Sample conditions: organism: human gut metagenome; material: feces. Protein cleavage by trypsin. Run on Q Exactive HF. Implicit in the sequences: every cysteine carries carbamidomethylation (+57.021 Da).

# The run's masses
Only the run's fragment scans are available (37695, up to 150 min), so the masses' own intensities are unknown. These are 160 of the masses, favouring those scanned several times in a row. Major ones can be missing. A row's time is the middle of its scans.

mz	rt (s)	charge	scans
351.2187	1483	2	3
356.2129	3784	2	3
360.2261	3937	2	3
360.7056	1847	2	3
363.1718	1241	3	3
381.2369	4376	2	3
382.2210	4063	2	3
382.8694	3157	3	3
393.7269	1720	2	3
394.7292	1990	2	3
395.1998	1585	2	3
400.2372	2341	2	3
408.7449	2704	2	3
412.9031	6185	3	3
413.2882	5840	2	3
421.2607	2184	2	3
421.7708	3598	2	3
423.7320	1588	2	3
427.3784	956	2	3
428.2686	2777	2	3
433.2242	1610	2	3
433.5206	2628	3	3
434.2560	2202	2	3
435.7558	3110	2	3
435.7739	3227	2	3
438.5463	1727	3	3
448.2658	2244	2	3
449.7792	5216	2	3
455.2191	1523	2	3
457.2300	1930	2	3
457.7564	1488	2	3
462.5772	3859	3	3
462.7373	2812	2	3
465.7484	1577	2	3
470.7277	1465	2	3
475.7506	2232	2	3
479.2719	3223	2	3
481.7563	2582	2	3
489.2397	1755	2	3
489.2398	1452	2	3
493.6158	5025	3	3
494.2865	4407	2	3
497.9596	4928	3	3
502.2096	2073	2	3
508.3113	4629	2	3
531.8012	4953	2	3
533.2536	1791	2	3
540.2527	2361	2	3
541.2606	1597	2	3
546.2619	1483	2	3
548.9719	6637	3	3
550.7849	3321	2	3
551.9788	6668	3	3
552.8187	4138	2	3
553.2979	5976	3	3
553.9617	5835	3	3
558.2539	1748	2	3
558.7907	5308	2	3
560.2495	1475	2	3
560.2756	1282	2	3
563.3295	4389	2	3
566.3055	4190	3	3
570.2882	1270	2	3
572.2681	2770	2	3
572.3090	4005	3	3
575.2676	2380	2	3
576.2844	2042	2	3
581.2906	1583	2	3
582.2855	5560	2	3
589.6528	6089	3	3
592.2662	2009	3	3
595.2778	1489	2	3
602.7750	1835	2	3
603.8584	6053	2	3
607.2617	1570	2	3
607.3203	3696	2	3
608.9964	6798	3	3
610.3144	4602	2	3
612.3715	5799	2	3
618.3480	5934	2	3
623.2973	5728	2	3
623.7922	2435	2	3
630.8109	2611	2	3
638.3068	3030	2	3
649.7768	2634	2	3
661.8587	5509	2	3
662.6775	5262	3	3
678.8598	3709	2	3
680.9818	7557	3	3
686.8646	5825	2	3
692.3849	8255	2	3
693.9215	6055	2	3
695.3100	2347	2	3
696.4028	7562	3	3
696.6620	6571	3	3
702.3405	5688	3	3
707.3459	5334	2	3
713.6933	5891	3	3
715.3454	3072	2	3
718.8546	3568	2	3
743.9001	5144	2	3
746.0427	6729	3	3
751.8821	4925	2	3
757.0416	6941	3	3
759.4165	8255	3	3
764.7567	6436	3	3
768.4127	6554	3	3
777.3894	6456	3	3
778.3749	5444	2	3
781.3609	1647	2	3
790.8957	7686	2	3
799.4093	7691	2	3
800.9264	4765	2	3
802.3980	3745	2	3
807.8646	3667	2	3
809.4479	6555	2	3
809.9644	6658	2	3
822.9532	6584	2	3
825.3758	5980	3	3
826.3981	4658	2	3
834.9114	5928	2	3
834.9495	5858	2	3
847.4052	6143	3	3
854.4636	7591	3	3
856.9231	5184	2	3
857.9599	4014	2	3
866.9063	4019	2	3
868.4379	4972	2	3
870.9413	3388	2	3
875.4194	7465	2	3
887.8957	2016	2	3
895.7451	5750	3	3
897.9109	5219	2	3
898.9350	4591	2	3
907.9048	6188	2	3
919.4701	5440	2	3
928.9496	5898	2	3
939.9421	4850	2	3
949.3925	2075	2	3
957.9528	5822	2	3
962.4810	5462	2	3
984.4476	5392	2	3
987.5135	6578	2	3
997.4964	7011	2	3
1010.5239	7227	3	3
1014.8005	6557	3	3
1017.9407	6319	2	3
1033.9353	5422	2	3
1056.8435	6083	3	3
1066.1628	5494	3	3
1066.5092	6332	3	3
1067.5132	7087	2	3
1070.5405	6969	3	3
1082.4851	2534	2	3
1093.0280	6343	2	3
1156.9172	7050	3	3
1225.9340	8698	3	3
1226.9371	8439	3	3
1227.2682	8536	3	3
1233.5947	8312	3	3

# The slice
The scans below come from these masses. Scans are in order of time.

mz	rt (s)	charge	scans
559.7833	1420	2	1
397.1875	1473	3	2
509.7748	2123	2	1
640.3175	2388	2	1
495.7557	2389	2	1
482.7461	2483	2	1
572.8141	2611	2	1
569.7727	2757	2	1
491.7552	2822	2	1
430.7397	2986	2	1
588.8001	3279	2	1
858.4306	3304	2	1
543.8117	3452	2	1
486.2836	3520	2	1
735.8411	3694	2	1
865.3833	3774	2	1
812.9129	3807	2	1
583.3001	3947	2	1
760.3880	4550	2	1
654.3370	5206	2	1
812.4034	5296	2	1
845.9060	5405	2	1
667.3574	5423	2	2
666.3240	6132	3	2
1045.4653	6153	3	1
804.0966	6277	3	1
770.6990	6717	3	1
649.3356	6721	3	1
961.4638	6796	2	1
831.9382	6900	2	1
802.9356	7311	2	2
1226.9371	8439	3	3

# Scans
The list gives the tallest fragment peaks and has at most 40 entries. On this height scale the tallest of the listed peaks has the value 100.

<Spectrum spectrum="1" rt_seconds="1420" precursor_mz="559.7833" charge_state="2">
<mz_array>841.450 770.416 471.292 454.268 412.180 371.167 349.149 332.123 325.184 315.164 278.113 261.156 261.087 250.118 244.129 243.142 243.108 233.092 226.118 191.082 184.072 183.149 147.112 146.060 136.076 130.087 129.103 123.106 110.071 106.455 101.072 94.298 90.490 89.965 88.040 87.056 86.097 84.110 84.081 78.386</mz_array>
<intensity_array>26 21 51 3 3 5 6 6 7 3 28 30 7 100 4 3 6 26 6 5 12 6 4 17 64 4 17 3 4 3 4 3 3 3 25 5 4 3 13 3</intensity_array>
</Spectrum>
Likeliest peptide: NYAGNQPINK
Probability: 99%
Identified fragments:
147.112 y1
261.156 y2
471.292 y4
770.416 y7
841.450 y8
278.113 b2
349.149 b3
129.103 y1-H2O
130.087 y1-NH3
243.142 y2-H2O
244.129 y2-NH3
454.268 y4-NH3
261.087 b2-NH3
332.123 b3-NH3
87.056 a1
250.118 a2
226.118 QP internal
243.108 NQ internal
325.184 PIN internal
371.167 AGNQ internal
84.081 Imm-K-NH3
86.097 Imm-L/I
101.072 Imm-Q
136.076 Imm-Y

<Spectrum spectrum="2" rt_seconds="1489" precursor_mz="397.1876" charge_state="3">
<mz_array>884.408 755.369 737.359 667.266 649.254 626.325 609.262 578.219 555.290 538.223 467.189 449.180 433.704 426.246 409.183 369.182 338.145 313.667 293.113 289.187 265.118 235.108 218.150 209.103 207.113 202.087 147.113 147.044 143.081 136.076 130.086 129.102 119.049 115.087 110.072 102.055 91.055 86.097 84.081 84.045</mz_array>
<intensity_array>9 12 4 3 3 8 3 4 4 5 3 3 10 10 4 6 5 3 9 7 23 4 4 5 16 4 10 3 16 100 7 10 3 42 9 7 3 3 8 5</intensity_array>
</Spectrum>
Likeliest peptide: AAYEEAEHAAK
Probability: 99%
Identified fragments:
147.113 y1
218.150 y2
289.187 y3
426.246 y4
555.290 y5
626.325 y6
313.667 y6^2
755.369 y7
884.408 y8
143.081 b2
129.102 y1-H2O
130.086 y1-NH3
737.359 y7-H2O
369.182 y7-H2O^2
433.704 y8-H2O^2
115.087 a2
207.113 AY-CO internal
209.103 HA internal
235.108 AY internal
265.118 YE-CO internal
293.113 YE internal
338.145 AEH internal
409.183 AEHA internal
467.189 EAEH internal
84.045 Imm-E-H2O
84.081 Imm-K-NH3
102.055 Imm-E
110.072 Imm-H
136.076 Imm-Y

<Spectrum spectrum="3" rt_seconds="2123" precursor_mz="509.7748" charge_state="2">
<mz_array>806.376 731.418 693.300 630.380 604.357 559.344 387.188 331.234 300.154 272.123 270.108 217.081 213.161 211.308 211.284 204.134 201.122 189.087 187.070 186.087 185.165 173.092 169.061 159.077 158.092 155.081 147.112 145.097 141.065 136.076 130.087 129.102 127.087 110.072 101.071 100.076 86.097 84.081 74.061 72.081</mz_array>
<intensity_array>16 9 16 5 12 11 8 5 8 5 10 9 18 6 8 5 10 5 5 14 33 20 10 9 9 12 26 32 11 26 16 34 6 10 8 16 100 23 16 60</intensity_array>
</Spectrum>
Likeliest peptide: ATDTAVEAIK
Probability: 98%
Identified fragments:
147.112 y1
331.234 y3
559.344 y5
630.380 y6
173.092 b2
129.102 y1-H2O
130.087 y1-NH3
155.081 b2-H2O
270.108 b3-H2O
145.097 a2
189.087 TD-CO internal
217.081 TD internal
300.154 AVE internal
387.188 DTAV internal
72.081 Imm-V
74.061 Imm-T
84.081 Imm-K-NH3
86.097 Imm-L/I

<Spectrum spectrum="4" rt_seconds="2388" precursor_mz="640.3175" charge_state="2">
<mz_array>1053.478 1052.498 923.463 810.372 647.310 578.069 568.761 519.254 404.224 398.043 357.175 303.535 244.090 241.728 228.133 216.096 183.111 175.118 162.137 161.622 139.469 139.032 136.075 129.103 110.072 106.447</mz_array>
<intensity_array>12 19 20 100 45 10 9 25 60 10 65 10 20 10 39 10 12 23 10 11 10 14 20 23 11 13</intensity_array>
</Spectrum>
Likeliest peptide: INELYQDQTR
Probability: 99%
Identified fragments:
175.118 y1
404.224 y3
519.254 y4
647.310 y5
810.372 y6
923.463 y7
1052.498 y8
228.133 b2
357.175 b3
216.096 NE-CO internal
244.090 NE internal
136.075 Imm-Y

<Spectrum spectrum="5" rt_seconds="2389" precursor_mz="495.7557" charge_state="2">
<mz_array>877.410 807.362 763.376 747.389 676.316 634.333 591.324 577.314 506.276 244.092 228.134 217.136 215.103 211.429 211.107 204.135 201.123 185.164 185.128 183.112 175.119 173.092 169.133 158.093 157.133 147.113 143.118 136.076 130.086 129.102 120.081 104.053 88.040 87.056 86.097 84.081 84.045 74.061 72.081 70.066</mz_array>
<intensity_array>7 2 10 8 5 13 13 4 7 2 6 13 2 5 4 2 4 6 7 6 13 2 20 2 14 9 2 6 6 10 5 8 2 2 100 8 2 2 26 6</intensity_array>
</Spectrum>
Likeliest peptide: INEGASMIR
Probability: 99%
Identified fragments:
175.119 y1
506.276 y4
577.314 y5
634.333 y6
763.376 y7
877.410 y8
228.134 b2
158.093 y1-NH3
211.107 b2-NH3
244.092 NE internal
84.045 Imm-E-H2O
86.097 Imm-L/I
87.056 Imm-N
104.053 Imm-M

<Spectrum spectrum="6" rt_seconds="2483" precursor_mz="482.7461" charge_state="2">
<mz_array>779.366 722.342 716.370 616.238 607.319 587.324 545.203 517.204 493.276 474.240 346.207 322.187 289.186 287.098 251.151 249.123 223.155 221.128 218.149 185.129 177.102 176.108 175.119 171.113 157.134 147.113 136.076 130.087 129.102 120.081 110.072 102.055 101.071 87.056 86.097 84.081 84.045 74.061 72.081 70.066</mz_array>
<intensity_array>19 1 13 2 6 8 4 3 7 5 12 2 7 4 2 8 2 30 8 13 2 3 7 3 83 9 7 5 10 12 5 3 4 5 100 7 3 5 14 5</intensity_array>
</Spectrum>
Likeliest peptide: TFELNGQR
Probability: 95%
Identified fragments:
175.119 y1
474.240 y4
587.324 y5
716.370 y6
249.123 b2
74.061 a1
221.128 a2
84.045 Imm-E-H2O
86.097 Imm-L/I
87.056 Imm-N
101.071 Imm-Q
102.055 Imm-E
120.081 Imm-F

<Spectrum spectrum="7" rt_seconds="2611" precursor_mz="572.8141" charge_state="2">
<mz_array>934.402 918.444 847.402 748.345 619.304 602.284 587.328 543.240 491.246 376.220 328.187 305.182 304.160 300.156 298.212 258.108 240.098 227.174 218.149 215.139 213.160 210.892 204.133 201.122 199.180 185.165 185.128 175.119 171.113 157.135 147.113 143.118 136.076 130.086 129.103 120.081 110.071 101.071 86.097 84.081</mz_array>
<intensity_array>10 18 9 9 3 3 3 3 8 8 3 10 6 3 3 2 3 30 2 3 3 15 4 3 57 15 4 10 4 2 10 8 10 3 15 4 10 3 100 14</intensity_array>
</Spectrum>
Likeliest peptide: LIAVEQDATGK
Probability: 99%
Identified fragments:
147.113 y1
204.133 y2
305.182 y3
376.220 y4
491.246 y5
619.304 y6
748.345 y7
918.444 y9
227.174 b2
298.212 b3
129.103 y1-H2O
130.086 y1-NH3
602.284 y6-NH3
199.180 a2
143.118 AV-CO internal
157.135 IA-CO internal
171.113 AV internal
185.128 IA internal
240.098 EQ-H2O internal
258.108 EQ internal
300.156 AVE internal
84.081 Imm-K-NH3
86.097 Imm-L/I
101.071 Imm-Q

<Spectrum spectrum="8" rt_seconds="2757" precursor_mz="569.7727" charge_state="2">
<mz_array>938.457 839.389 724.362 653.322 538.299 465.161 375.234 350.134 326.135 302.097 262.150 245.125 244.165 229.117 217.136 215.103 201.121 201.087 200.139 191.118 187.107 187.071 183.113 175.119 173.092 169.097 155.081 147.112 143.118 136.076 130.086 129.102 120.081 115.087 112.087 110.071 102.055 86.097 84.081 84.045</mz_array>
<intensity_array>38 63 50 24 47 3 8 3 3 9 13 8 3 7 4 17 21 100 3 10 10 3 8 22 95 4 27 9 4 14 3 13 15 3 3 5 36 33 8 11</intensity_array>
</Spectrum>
Likeliest peptide: AEVDADYISR
Probability: 99%
Identified fragments:
175.119 y1
262.150 y2
375.234 y3
538.299 y4
653.322 y5
724.362 y6
839.389 y7
938.457 y8
201.087 b2
245.125 y2-NH3
173.092 a2
187.071 DA internal
187.107 VD-CO internal
215.103 VD internal
229.117 EV internal
302.097 DAD internal
350.134 ADY internal
465.161 DADY internal
84.045 Imm-E-H2O
86.097 Imm-L/I
102.055 Imm-E
112.087 Imm-R-NH3
136.076 Imm-Y

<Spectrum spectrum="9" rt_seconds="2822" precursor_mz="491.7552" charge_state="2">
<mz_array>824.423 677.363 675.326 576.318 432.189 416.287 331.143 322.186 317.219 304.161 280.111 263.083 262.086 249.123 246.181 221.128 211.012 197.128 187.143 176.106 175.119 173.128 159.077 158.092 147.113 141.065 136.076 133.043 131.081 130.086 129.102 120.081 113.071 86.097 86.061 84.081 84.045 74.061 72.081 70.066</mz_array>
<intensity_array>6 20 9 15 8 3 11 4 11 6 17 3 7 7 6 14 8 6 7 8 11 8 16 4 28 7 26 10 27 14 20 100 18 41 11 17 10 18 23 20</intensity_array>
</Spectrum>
Likeliest peptide: GTFTCVAVK
Probability: 99%
Identified fragments:
147.113 y1
246.181 y2
317.219 y3
416.287 y4
576.318 y5
677.363 y6
159.077 b2
129.102 y1-H2O
130.086 y1-NH3
141.065 b2-H2O
131.081 a2
221.128 TF-CO internal
249.123 TF internal
262.086 TC internal
331.143 CVA internal
432.189 TCVA internal
72.081 Imm-V
74.061 Imm-T
84.081 Imm-K-NH3
120.081 Imm-F
133.043 Imm-C(cam)

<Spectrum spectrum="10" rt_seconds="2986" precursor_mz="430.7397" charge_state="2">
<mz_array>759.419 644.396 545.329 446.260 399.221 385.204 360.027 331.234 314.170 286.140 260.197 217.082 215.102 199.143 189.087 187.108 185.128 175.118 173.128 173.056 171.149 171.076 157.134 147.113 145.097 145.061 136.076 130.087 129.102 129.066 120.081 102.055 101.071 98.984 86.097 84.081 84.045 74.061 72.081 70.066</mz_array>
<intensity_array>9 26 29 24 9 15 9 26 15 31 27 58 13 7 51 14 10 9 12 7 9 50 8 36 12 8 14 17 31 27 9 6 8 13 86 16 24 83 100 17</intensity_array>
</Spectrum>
Likeliest peptide: TDVVDALK
Probability: 99%
Identified fragments:
147.113 y1
260.197 y2
331.234 y3
446.260 y4
545.329 y5
644.396 y6
759.419 y7
217.082 b2
129.102 y1-H2O
130.087 y1-NH3
74.061 a1
189.087 a2
157.134 AL-CO internal
171.149 VV-CO internal
185.128 AL internal
187.108 DV-CO internal
199.143 VV internal
215.102 DV internal
286.140 VDA internal
314.170 DVV internal
399.221 VDAL internal
72.081 Imm-V
84.081 Imm-K-NH3
86.097 Imm-L/I

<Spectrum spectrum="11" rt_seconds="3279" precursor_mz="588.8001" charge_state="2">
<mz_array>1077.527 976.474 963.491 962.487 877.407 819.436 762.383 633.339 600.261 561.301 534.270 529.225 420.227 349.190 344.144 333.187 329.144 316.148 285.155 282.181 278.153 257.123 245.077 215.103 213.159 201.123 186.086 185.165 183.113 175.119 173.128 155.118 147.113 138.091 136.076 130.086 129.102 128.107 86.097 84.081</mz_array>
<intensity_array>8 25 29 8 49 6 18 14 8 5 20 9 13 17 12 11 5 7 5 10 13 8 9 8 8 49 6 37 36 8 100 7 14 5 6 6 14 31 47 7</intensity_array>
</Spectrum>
Likeliest peptide: VTVDEVNAAMK
Probability: 99%
Identified fragments:
147.113 y1
278.153 y2
349.190 y3
420.227 y4
534.270 y5
633.339 y6
762.383 y7
877.407 y8
976.474 y9
1077.527 y10
201.123 b2
129.102 y1-H2O
130.086 y1-NH3
183.113 b2-H2O
282.181 b3-H2O
173.128 a2
186.086 NA internal
215.103 VD internal
245.077 DE internal
257.123 NAA internal
285.155 VNA internal
316.148 TVD internal
344.144 VDE internal
84.081 Imm-K-NH3

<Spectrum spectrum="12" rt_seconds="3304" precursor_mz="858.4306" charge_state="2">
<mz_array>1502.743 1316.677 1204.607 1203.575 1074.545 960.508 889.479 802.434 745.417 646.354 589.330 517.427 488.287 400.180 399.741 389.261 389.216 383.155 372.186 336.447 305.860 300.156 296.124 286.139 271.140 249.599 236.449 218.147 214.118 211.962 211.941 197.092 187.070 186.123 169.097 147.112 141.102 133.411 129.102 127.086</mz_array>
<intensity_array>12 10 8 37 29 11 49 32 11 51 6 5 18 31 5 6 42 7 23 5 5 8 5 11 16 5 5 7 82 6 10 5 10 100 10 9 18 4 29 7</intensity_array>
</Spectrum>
Likeliest peptide: NVGEIENASGVGTVGNAK
Probability: 99%
Identified fragments:
147.112 y1
218.147 y2
389.216 y4
488.287 y5
589.330 y6
646.354 y7
745.417 y8
802.434 y9
889.479 y10
960.508 y11
1074.545 y12
1203.575 y13
1316.677 y14
1502.743 y16
214.118 b2
271.140 b3
400.180 b4
129.102 y1-H2O
372.186 y4-NH3
197.092 b2-NH3
383.155 b4-NH3
186.123 a2
187.070 GE internal
286.139 VGE internal
300.156 GEI internal

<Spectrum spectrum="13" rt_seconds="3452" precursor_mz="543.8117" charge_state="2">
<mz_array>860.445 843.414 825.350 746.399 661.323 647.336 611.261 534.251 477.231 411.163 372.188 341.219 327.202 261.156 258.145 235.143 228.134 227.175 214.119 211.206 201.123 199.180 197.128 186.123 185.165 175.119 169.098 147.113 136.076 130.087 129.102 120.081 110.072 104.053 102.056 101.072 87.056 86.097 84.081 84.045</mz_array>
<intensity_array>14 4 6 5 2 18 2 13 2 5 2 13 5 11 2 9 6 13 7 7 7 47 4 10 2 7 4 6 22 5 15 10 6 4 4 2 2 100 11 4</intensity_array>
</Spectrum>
Likeliest peptide: none found

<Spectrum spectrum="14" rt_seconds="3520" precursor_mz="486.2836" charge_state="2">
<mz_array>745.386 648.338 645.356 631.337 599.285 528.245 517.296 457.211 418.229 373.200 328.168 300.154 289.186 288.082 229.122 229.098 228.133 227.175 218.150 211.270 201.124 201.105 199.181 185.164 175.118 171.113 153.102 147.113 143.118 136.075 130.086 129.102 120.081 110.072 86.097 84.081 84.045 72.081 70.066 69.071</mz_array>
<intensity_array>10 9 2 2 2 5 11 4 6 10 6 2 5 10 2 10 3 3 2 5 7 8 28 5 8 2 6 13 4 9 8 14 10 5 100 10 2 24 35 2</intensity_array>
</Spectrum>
Likeliest peptide: IIPMVEAAK
Probability: 99%
Identified fragments:
147.113 y1
218.150 y2
289.186 y3
418.229 y4
517.296 y5
648.338 y6
745.386 y7
373.200 y7^2
227.175 b2
129.102 y1-H2O
130.086 y1-NH3
201.124 y2-NH3
201.105 y4-NH3^2
199.181 a2
300.154 VEA internal
328.168 PMV internal
457.211 PMVE internal
528.245 PMVEA internal
599.285 PMVEAA internal
70.066 Imm-P
72.081 Imm-V
84.045 Imm-E-H2O
84.081 Imm-K-NH3
86.097 Imm-L/I

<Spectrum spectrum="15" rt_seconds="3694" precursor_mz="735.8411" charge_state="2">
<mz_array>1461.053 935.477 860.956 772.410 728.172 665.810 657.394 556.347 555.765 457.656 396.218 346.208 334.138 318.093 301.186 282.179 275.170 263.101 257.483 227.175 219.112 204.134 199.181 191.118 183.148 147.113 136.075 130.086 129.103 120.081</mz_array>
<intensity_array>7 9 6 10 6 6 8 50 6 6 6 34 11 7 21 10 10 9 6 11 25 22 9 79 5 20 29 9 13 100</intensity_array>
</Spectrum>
Likeliest peptide: AFDDSYDTPIAAGK
Probability: 99%
Identified fragments:
147.113 y1
204.134 y2
275.170 y3
346.208 y4
556.347 y6
657.394 y7
772.410 y8
935.477 y9
219.112 b2
334.138 b3
129.103 y1-H2O
130.086 y1-NH3
191.118 a2
263.101 FD internal
282.179 PIA internal
318.093 DDS internal
120.081 Imm-F
136.075 Imm-Y

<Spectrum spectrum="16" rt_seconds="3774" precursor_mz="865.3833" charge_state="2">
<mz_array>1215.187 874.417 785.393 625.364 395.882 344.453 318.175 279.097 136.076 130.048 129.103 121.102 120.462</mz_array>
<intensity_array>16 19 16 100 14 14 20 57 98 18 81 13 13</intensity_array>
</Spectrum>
Likeliest peptide: YDYQEVM(ox)CPPIGNK
Probability: 90%
Identified fragments:
318.175 y3
625.364 y6
785.393 y7
279.097 b2
129.103 y1-H2O
136.076 Imm-Y

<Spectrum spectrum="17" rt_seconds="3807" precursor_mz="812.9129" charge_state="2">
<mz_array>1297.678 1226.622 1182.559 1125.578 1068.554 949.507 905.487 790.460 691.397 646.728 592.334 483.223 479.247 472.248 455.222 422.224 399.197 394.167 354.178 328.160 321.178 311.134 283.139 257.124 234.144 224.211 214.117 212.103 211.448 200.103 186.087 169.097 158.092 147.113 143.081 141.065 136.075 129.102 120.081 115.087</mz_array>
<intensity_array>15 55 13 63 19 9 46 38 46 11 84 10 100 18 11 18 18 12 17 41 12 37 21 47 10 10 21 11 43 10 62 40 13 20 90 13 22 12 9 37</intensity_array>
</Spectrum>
Likeliest peptide: AAANATGYDVVLGTSSK
Probability: 99%
Identified fragments:
147.113 y1
234.144 y2
321.178 y3
422.224 y4
479.247 y5
592.334 y6
691.397 y7
790.460 y8
905.487 y9
1068.554 y10
1125.578 y11
1226.622 y12
1297.678 y13
143.081 b2
214.117 b3
328.160 b4
399.197 b5
129.102 y1-H2O
311.134 b4-NH3
483.223 b6-NH3
115.087 a2
158.092 AN-CO internal
186.087 AN internal
257.124 AAN internal
136.075 Imm-Y

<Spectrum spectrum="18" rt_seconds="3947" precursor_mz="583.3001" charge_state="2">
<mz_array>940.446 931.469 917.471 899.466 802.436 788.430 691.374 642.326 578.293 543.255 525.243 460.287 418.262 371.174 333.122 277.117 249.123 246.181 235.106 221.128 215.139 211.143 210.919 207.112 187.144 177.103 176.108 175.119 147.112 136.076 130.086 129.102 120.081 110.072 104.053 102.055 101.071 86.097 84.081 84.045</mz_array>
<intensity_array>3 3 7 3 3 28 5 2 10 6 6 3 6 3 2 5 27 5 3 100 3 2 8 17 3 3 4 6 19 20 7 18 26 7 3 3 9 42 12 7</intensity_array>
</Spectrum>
Likeliest peptide: TFEPLCTAVK
Probability: 99%
Identified fragments:
147.112 y1
246.181 y2
418.262 y4
578.293 y5
691.374 y6
788.430 y7
917.471 y8
249.123 b2
129.102 y1-H2O
130.086 y1-NH3
899.466 y8-H2O
221.128 a2
211.143 PL internal
277.117 FE internal
333.122 CTA internal
371.174 PLC internal
543.255 PLCTA internal
642.326 PLCTAV internal
84.045 Imm-E-H2O
84.081 Imm-K-NH3
86.097 Imm-L/I
102.055 Imm-E
120.081 Imm-F

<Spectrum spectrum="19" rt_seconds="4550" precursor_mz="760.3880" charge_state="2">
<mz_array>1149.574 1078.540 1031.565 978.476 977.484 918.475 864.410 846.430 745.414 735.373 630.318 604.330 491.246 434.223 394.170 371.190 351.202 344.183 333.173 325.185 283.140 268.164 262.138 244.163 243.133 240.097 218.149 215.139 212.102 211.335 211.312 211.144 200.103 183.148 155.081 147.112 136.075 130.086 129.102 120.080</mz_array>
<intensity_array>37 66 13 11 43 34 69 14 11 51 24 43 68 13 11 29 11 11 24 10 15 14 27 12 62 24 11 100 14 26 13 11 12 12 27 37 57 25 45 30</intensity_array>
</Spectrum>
Likeliest peptide: unknown

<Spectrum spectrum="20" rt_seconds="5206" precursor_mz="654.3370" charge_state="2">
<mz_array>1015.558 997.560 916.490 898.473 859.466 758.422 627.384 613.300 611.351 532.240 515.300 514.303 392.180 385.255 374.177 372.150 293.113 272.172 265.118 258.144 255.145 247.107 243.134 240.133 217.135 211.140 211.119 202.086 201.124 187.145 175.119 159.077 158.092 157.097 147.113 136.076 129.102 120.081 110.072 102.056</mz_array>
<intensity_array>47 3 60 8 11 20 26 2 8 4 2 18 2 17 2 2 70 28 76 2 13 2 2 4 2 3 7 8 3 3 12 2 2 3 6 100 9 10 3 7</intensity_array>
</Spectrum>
Likeliest peptide: YEVGTMIEIPR
Probability: 99%
Identified fragments:
175.119 y1
272.172 y2
385.255 y3
514.303 y4
627.384 y5
758.422 y6
859.466 y7
916.490 y8
1015.558 y9
293.113 b2
392.180 b3
158.092 y1-NH3
255.145 y2-NH3
898.473 y8-H2O
532.240 b5-H2O
265.118 a2
129.102 VG-CO internal
157.097 VG internal
159.077 GT internal
240.133 VGT-H2O internal
243.134 IE internal
258.144 VGT internal
374.177 MIE internal
102.056 Imm-E
136.076 Imm-Y

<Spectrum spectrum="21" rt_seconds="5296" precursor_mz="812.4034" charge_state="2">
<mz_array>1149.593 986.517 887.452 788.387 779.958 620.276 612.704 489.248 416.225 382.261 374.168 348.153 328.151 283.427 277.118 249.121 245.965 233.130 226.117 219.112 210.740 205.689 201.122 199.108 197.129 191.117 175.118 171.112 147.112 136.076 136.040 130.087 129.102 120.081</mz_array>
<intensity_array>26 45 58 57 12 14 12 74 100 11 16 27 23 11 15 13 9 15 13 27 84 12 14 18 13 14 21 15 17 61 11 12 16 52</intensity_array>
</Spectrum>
Likeliest peptide: TPEFYVVSIGDGPSR
Probability: 99%
Identified fragments:
175.118 y1
416.225 y4
788.387 y8
887.452 y9
986.517 y10
1149.593 y11
199.108 b2
328.151 b3
620.276 b5-H2O
171.112 a2
201.122 SI internal
249.121 EF-CO internal
277.118 EF internal
374.168 PEF internal
120.081 Imm-F
136.076 Imm-Y

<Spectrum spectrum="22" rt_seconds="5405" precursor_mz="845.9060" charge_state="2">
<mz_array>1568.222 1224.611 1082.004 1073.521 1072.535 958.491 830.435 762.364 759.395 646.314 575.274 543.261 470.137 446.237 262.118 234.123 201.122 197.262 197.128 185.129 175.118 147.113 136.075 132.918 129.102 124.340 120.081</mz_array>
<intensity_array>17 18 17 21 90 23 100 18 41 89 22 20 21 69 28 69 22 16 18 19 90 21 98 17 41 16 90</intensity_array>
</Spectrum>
Likeliest peptide: NFDELNQALAEGVDR
Probability: 99%
Identified fragments:
175.118 y1
446.237 y4
575.274 y5
646.314 y6
759.395 y7
830.435 y8
958.491 y9
1072.535 y10
262.118 b2
234.123 a2
185.129 AL internal
120.081 Imm-F

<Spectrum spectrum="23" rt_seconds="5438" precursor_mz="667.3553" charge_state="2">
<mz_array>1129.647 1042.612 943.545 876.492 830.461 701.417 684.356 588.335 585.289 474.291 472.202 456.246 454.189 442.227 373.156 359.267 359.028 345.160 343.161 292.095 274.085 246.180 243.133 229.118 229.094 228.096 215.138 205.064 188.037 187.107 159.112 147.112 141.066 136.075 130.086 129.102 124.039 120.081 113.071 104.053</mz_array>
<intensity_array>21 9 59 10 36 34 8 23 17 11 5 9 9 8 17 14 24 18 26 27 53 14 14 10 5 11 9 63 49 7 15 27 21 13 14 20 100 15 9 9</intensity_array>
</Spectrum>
Likeliest peptide: GM(ox)SVLELNDLVK
Probability: 99%
Identified fragments:
147.112 y1
246.180 y2
359.267 y3
474.291 y4
588.335 y5
701.417 y6
830.461 y7
943.545 y8
1042.612 y9
1129.647 y10
205.064 b2
292.095 b3
129.102 y1-H2O
130.086 y1-NH3
141.066 b2-CH4SO
228.096 b3-CH4SO
274.085 b3-H2O
373.156 b4-H2O
159.112 SV-CO internal
187.107 SV internal
215.138 LE-CO internal
229.118 DL internal
243.133 LE internal
343.161 LND internal
442.227 NDLV internal
456.246 LNDL internal
472.202 ELND internal
104.053 Imm-M

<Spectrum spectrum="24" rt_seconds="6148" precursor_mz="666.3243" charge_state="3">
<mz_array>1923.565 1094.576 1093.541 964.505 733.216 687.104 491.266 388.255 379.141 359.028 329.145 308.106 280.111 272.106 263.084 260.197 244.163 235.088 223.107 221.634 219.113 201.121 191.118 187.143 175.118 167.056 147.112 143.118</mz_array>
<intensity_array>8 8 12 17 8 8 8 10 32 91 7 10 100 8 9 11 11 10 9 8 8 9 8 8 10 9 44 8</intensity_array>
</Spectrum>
Likeliest peptide: CFAFLAGHESFAAAEGAIK
Probability: 90%
Identified fragments:
147.112 y1
260.197 y2
388.255 y4
964.505 y10
1093.541 y11
308.106 b2
379.141 b3
280.111 a2
191.118 FA-CO internal
219.113 FA internal
329.145 AAEG internal

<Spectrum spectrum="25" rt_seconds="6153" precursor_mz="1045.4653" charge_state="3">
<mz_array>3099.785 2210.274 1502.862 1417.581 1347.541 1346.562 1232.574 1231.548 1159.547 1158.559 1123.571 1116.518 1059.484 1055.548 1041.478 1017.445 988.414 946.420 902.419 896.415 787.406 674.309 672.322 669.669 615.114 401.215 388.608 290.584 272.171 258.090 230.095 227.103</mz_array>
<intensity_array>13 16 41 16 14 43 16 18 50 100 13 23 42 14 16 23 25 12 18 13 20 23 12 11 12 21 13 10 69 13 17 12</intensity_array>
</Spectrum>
Likeliest peptide: FGPTLHDQYVPCGPFADDVDDLGTDEPR at M+1
Probability: 90%
Identified fragments:
272.171 y2
401.215 y3
674.309 y6
787.406 y7
902.419 y8
1017.445 y9
1116.518 y10
1231.548 y11
1346.562 y12
1417.581 y13
988.414 y18^2
896.415 b8
1059.484 b9
1158.559 b10
1041.478 b9-H2O
227.103 EP internal
230.095 PC-CO internal
258.090 PC internal

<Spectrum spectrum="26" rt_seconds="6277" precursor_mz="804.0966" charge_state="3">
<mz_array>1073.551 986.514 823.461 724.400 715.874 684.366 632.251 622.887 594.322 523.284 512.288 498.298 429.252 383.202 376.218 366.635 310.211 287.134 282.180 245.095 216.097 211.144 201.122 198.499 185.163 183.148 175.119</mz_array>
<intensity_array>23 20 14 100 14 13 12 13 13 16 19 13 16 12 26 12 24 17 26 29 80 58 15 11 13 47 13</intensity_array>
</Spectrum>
Likeliest peptide: TNAPIVVGLDPM(ox)LSYVPEHITK
Probability: 80%
Not ruled out: TNAPIVVGLDP(ox)MLSYVPEHITK - 5%
The fragments leave the site open.
Identified fragments (first sequence):
498.298 y4
724.400 y6
823.461 y7
986.514 y8
1073.551 y9
715.874 y12^2
216.097 b2
287.134 b3
183.148 PI-CO internal
201.122 LS internal
211.144 PI internal
245.095 PM(ox) internal
282.180 API internal
310.211 PIV internal

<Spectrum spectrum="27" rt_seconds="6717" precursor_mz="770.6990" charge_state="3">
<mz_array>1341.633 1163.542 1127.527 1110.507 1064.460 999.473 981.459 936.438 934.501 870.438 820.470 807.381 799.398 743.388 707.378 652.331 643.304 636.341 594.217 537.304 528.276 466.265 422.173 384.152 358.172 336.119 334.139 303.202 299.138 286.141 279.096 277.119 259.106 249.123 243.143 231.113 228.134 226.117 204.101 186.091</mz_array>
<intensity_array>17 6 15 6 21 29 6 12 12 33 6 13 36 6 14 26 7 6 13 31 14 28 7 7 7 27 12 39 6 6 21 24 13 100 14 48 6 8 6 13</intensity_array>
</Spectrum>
Likeliest peptide: EFYDGLNKDVQEAFDAYGVK at M+2
Probability: 99%
Identified fragments:
303.202 y3
466.265 y4
537.304 y5
652.331 y6
799.398 y7
870.438 y8
999.473 y9
1127.527 y10
1341.633 y12
277.119 b2
981.459 y9-H2O
1110.507 y10-NH3
259.106 b2-H2O
422.173 b3-H2O
594.217 b5-H2O
1064.460 b9-H2O
1163.542 b10-H2O
249.123 a2
228.134 LN internal
279.096 YD internal
286.141 DGL internal
334.139 AFD internal
336.119 YDG internal
358.172 NKD internal

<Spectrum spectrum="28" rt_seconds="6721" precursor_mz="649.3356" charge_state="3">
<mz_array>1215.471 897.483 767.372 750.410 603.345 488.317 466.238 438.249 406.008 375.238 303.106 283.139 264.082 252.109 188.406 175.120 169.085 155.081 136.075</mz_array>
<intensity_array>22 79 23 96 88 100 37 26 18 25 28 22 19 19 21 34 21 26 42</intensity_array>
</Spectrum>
Likeliest peptide: ITHNPFGPGQFFDLSIR
Probability: 99%
Identified fragments:
175.120 y1
375.238 y3
488.317 y4
603.345 y5
750.410 y6
897.483 y7
466.238 b4
767.372 b7
155.081 GP internal
252.109 HN internal
283.139 PGQ internal

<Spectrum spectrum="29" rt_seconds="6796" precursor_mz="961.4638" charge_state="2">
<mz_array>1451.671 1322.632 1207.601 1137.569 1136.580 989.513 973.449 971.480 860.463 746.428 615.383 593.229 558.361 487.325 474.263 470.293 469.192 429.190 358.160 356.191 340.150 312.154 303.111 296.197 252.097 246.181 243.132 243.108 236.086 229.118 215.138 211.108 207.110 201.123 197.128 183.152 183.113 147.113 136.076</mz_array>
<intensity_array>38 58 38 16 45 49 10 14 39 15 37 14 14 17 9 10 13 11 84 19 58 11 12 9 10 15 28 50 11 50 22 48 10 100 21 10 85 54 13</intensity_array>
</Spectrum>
Likeliest peptide: EVELEDAFENMGAQLVK
Probability: 99%
Identified fragments:
147.113 y1
246.181 y2
487.325 y4
558.361 y5
615.383 y6
746.428 y7
860.463 y8
989.513 y9
1136.580 y10
1207.601 y11
1322.632 y12
1451.671 y13
229.118 b2
358.160 b3
470.293 y4-NH3
971.480 y9-H2O
211.108 b2-H2O
340.150 b3-H2O
201.123 a2
215.138 EL-CO internal
243.132 EL internal
303.111 NMG internal

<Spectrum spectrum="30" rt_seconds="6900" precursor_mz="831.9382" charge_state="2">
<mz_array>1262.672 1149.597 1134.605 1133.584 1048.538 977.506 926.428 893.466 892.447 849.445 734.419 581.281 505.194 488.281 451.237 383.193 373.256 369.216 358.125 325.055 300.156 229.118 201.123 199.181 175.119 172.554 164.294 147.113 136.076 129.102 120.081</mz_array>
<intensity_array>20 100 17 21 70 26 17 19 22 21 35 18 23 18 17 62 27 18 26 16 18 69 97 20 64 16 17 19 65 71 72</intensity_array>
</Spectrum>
Likeliest peptide: DLATLTAQDFVDVVR
Probability: 99%
Identified fragments:
175.119 y1
373.256 y3
488.281 y4
734.419 y6
849.445 y7
977.506 y8
1048.538 y9
1149.597 y10
1262.672 y11
229.118 b2
300.156 b3
383.193 b4-H2O
201.123 a2
120.081 Imm-F

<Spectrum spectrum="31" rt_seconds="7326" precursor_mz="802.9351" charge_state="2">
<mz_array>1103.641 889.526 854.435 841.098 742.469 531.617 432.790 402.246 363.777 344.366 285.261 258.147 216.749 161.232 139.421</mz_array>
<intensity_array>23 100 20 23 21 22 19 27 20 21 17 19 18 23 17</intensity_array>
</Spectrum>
Likeliest peptide: GTVEDTIFQLVGGIR
Probability: 90%
Identified fragments:
402.246 y4
742.469 y7
889.526 y8
1103.641 y10
258.147 b3

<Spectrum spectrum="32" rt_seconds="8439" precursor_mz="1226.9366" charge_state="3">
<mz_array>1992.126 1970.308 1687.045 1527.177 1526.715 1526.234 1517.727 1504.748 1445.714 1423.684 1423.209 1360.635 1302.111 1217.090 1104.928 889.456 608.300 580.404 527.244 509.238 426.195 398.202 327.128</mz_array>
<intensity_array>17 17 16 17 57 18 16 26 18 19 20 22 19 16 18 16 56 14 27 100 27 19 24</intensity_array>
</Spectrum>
Likeliest peptide: not identified

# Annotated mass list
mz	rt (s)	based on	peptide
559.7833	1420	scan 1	NYAGNQPINK
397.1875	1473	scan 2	AAYEEAEHAAK
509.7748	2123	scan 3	ATDTAVEAIK
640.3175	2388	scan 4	INELYQDQTR
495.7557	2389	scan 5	INEGASMIR
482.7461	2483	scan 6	TFELNGQR
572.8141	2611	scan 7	LIAVEQDATGK
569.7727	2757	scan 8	AEVDADYISR
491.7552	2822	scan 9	GTFTCVAVK
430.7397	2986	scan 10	TDVVDALK
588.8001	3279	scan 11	VTVDEVNAAMK
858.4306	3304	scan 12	NVGEIENASGVGTVGNAK
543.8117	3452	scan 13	unassigned
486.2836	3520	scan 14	IIPMVEAAK
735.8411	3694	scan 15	AFDDSYDTPIAAGK
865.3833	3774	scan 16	YDYQEVM(ox)CPPIGNK
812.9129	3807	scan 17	AAANATGYDVVLGTSSK
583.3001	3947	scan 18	TFEPLCTAVK
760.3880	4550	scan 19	unassigned
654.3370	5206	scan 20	YEVGTMIEIPR
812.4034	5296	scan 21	TPEFYVVSIGDGPSR
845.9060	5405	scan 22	NFDELNQALAEGVDR
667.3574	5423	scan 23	GM(ox)SVLELNDLVK
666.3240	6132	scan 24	CFAFLAGHESFAAAEGAIK
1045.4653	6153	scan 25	FGPTLHDQYVPCGPFADDVDDLGTDEPR at M+1
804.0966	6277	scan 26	TNAPIVVGLDPM(ox)LSYVPEHITK (site uncertain)
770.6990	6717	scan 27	EFYDGLNKDVQEAFDAYGVK at M+2
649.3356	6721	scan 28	ITHNPFGPGQFFDLSIR
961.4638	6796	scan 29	EVELEDAFENMGAQLVK
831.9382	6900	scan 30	DLATLTAQDFVDVVR
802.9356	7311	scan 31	GTVEDTIFQLVGGIR
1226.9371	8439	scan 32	unassigned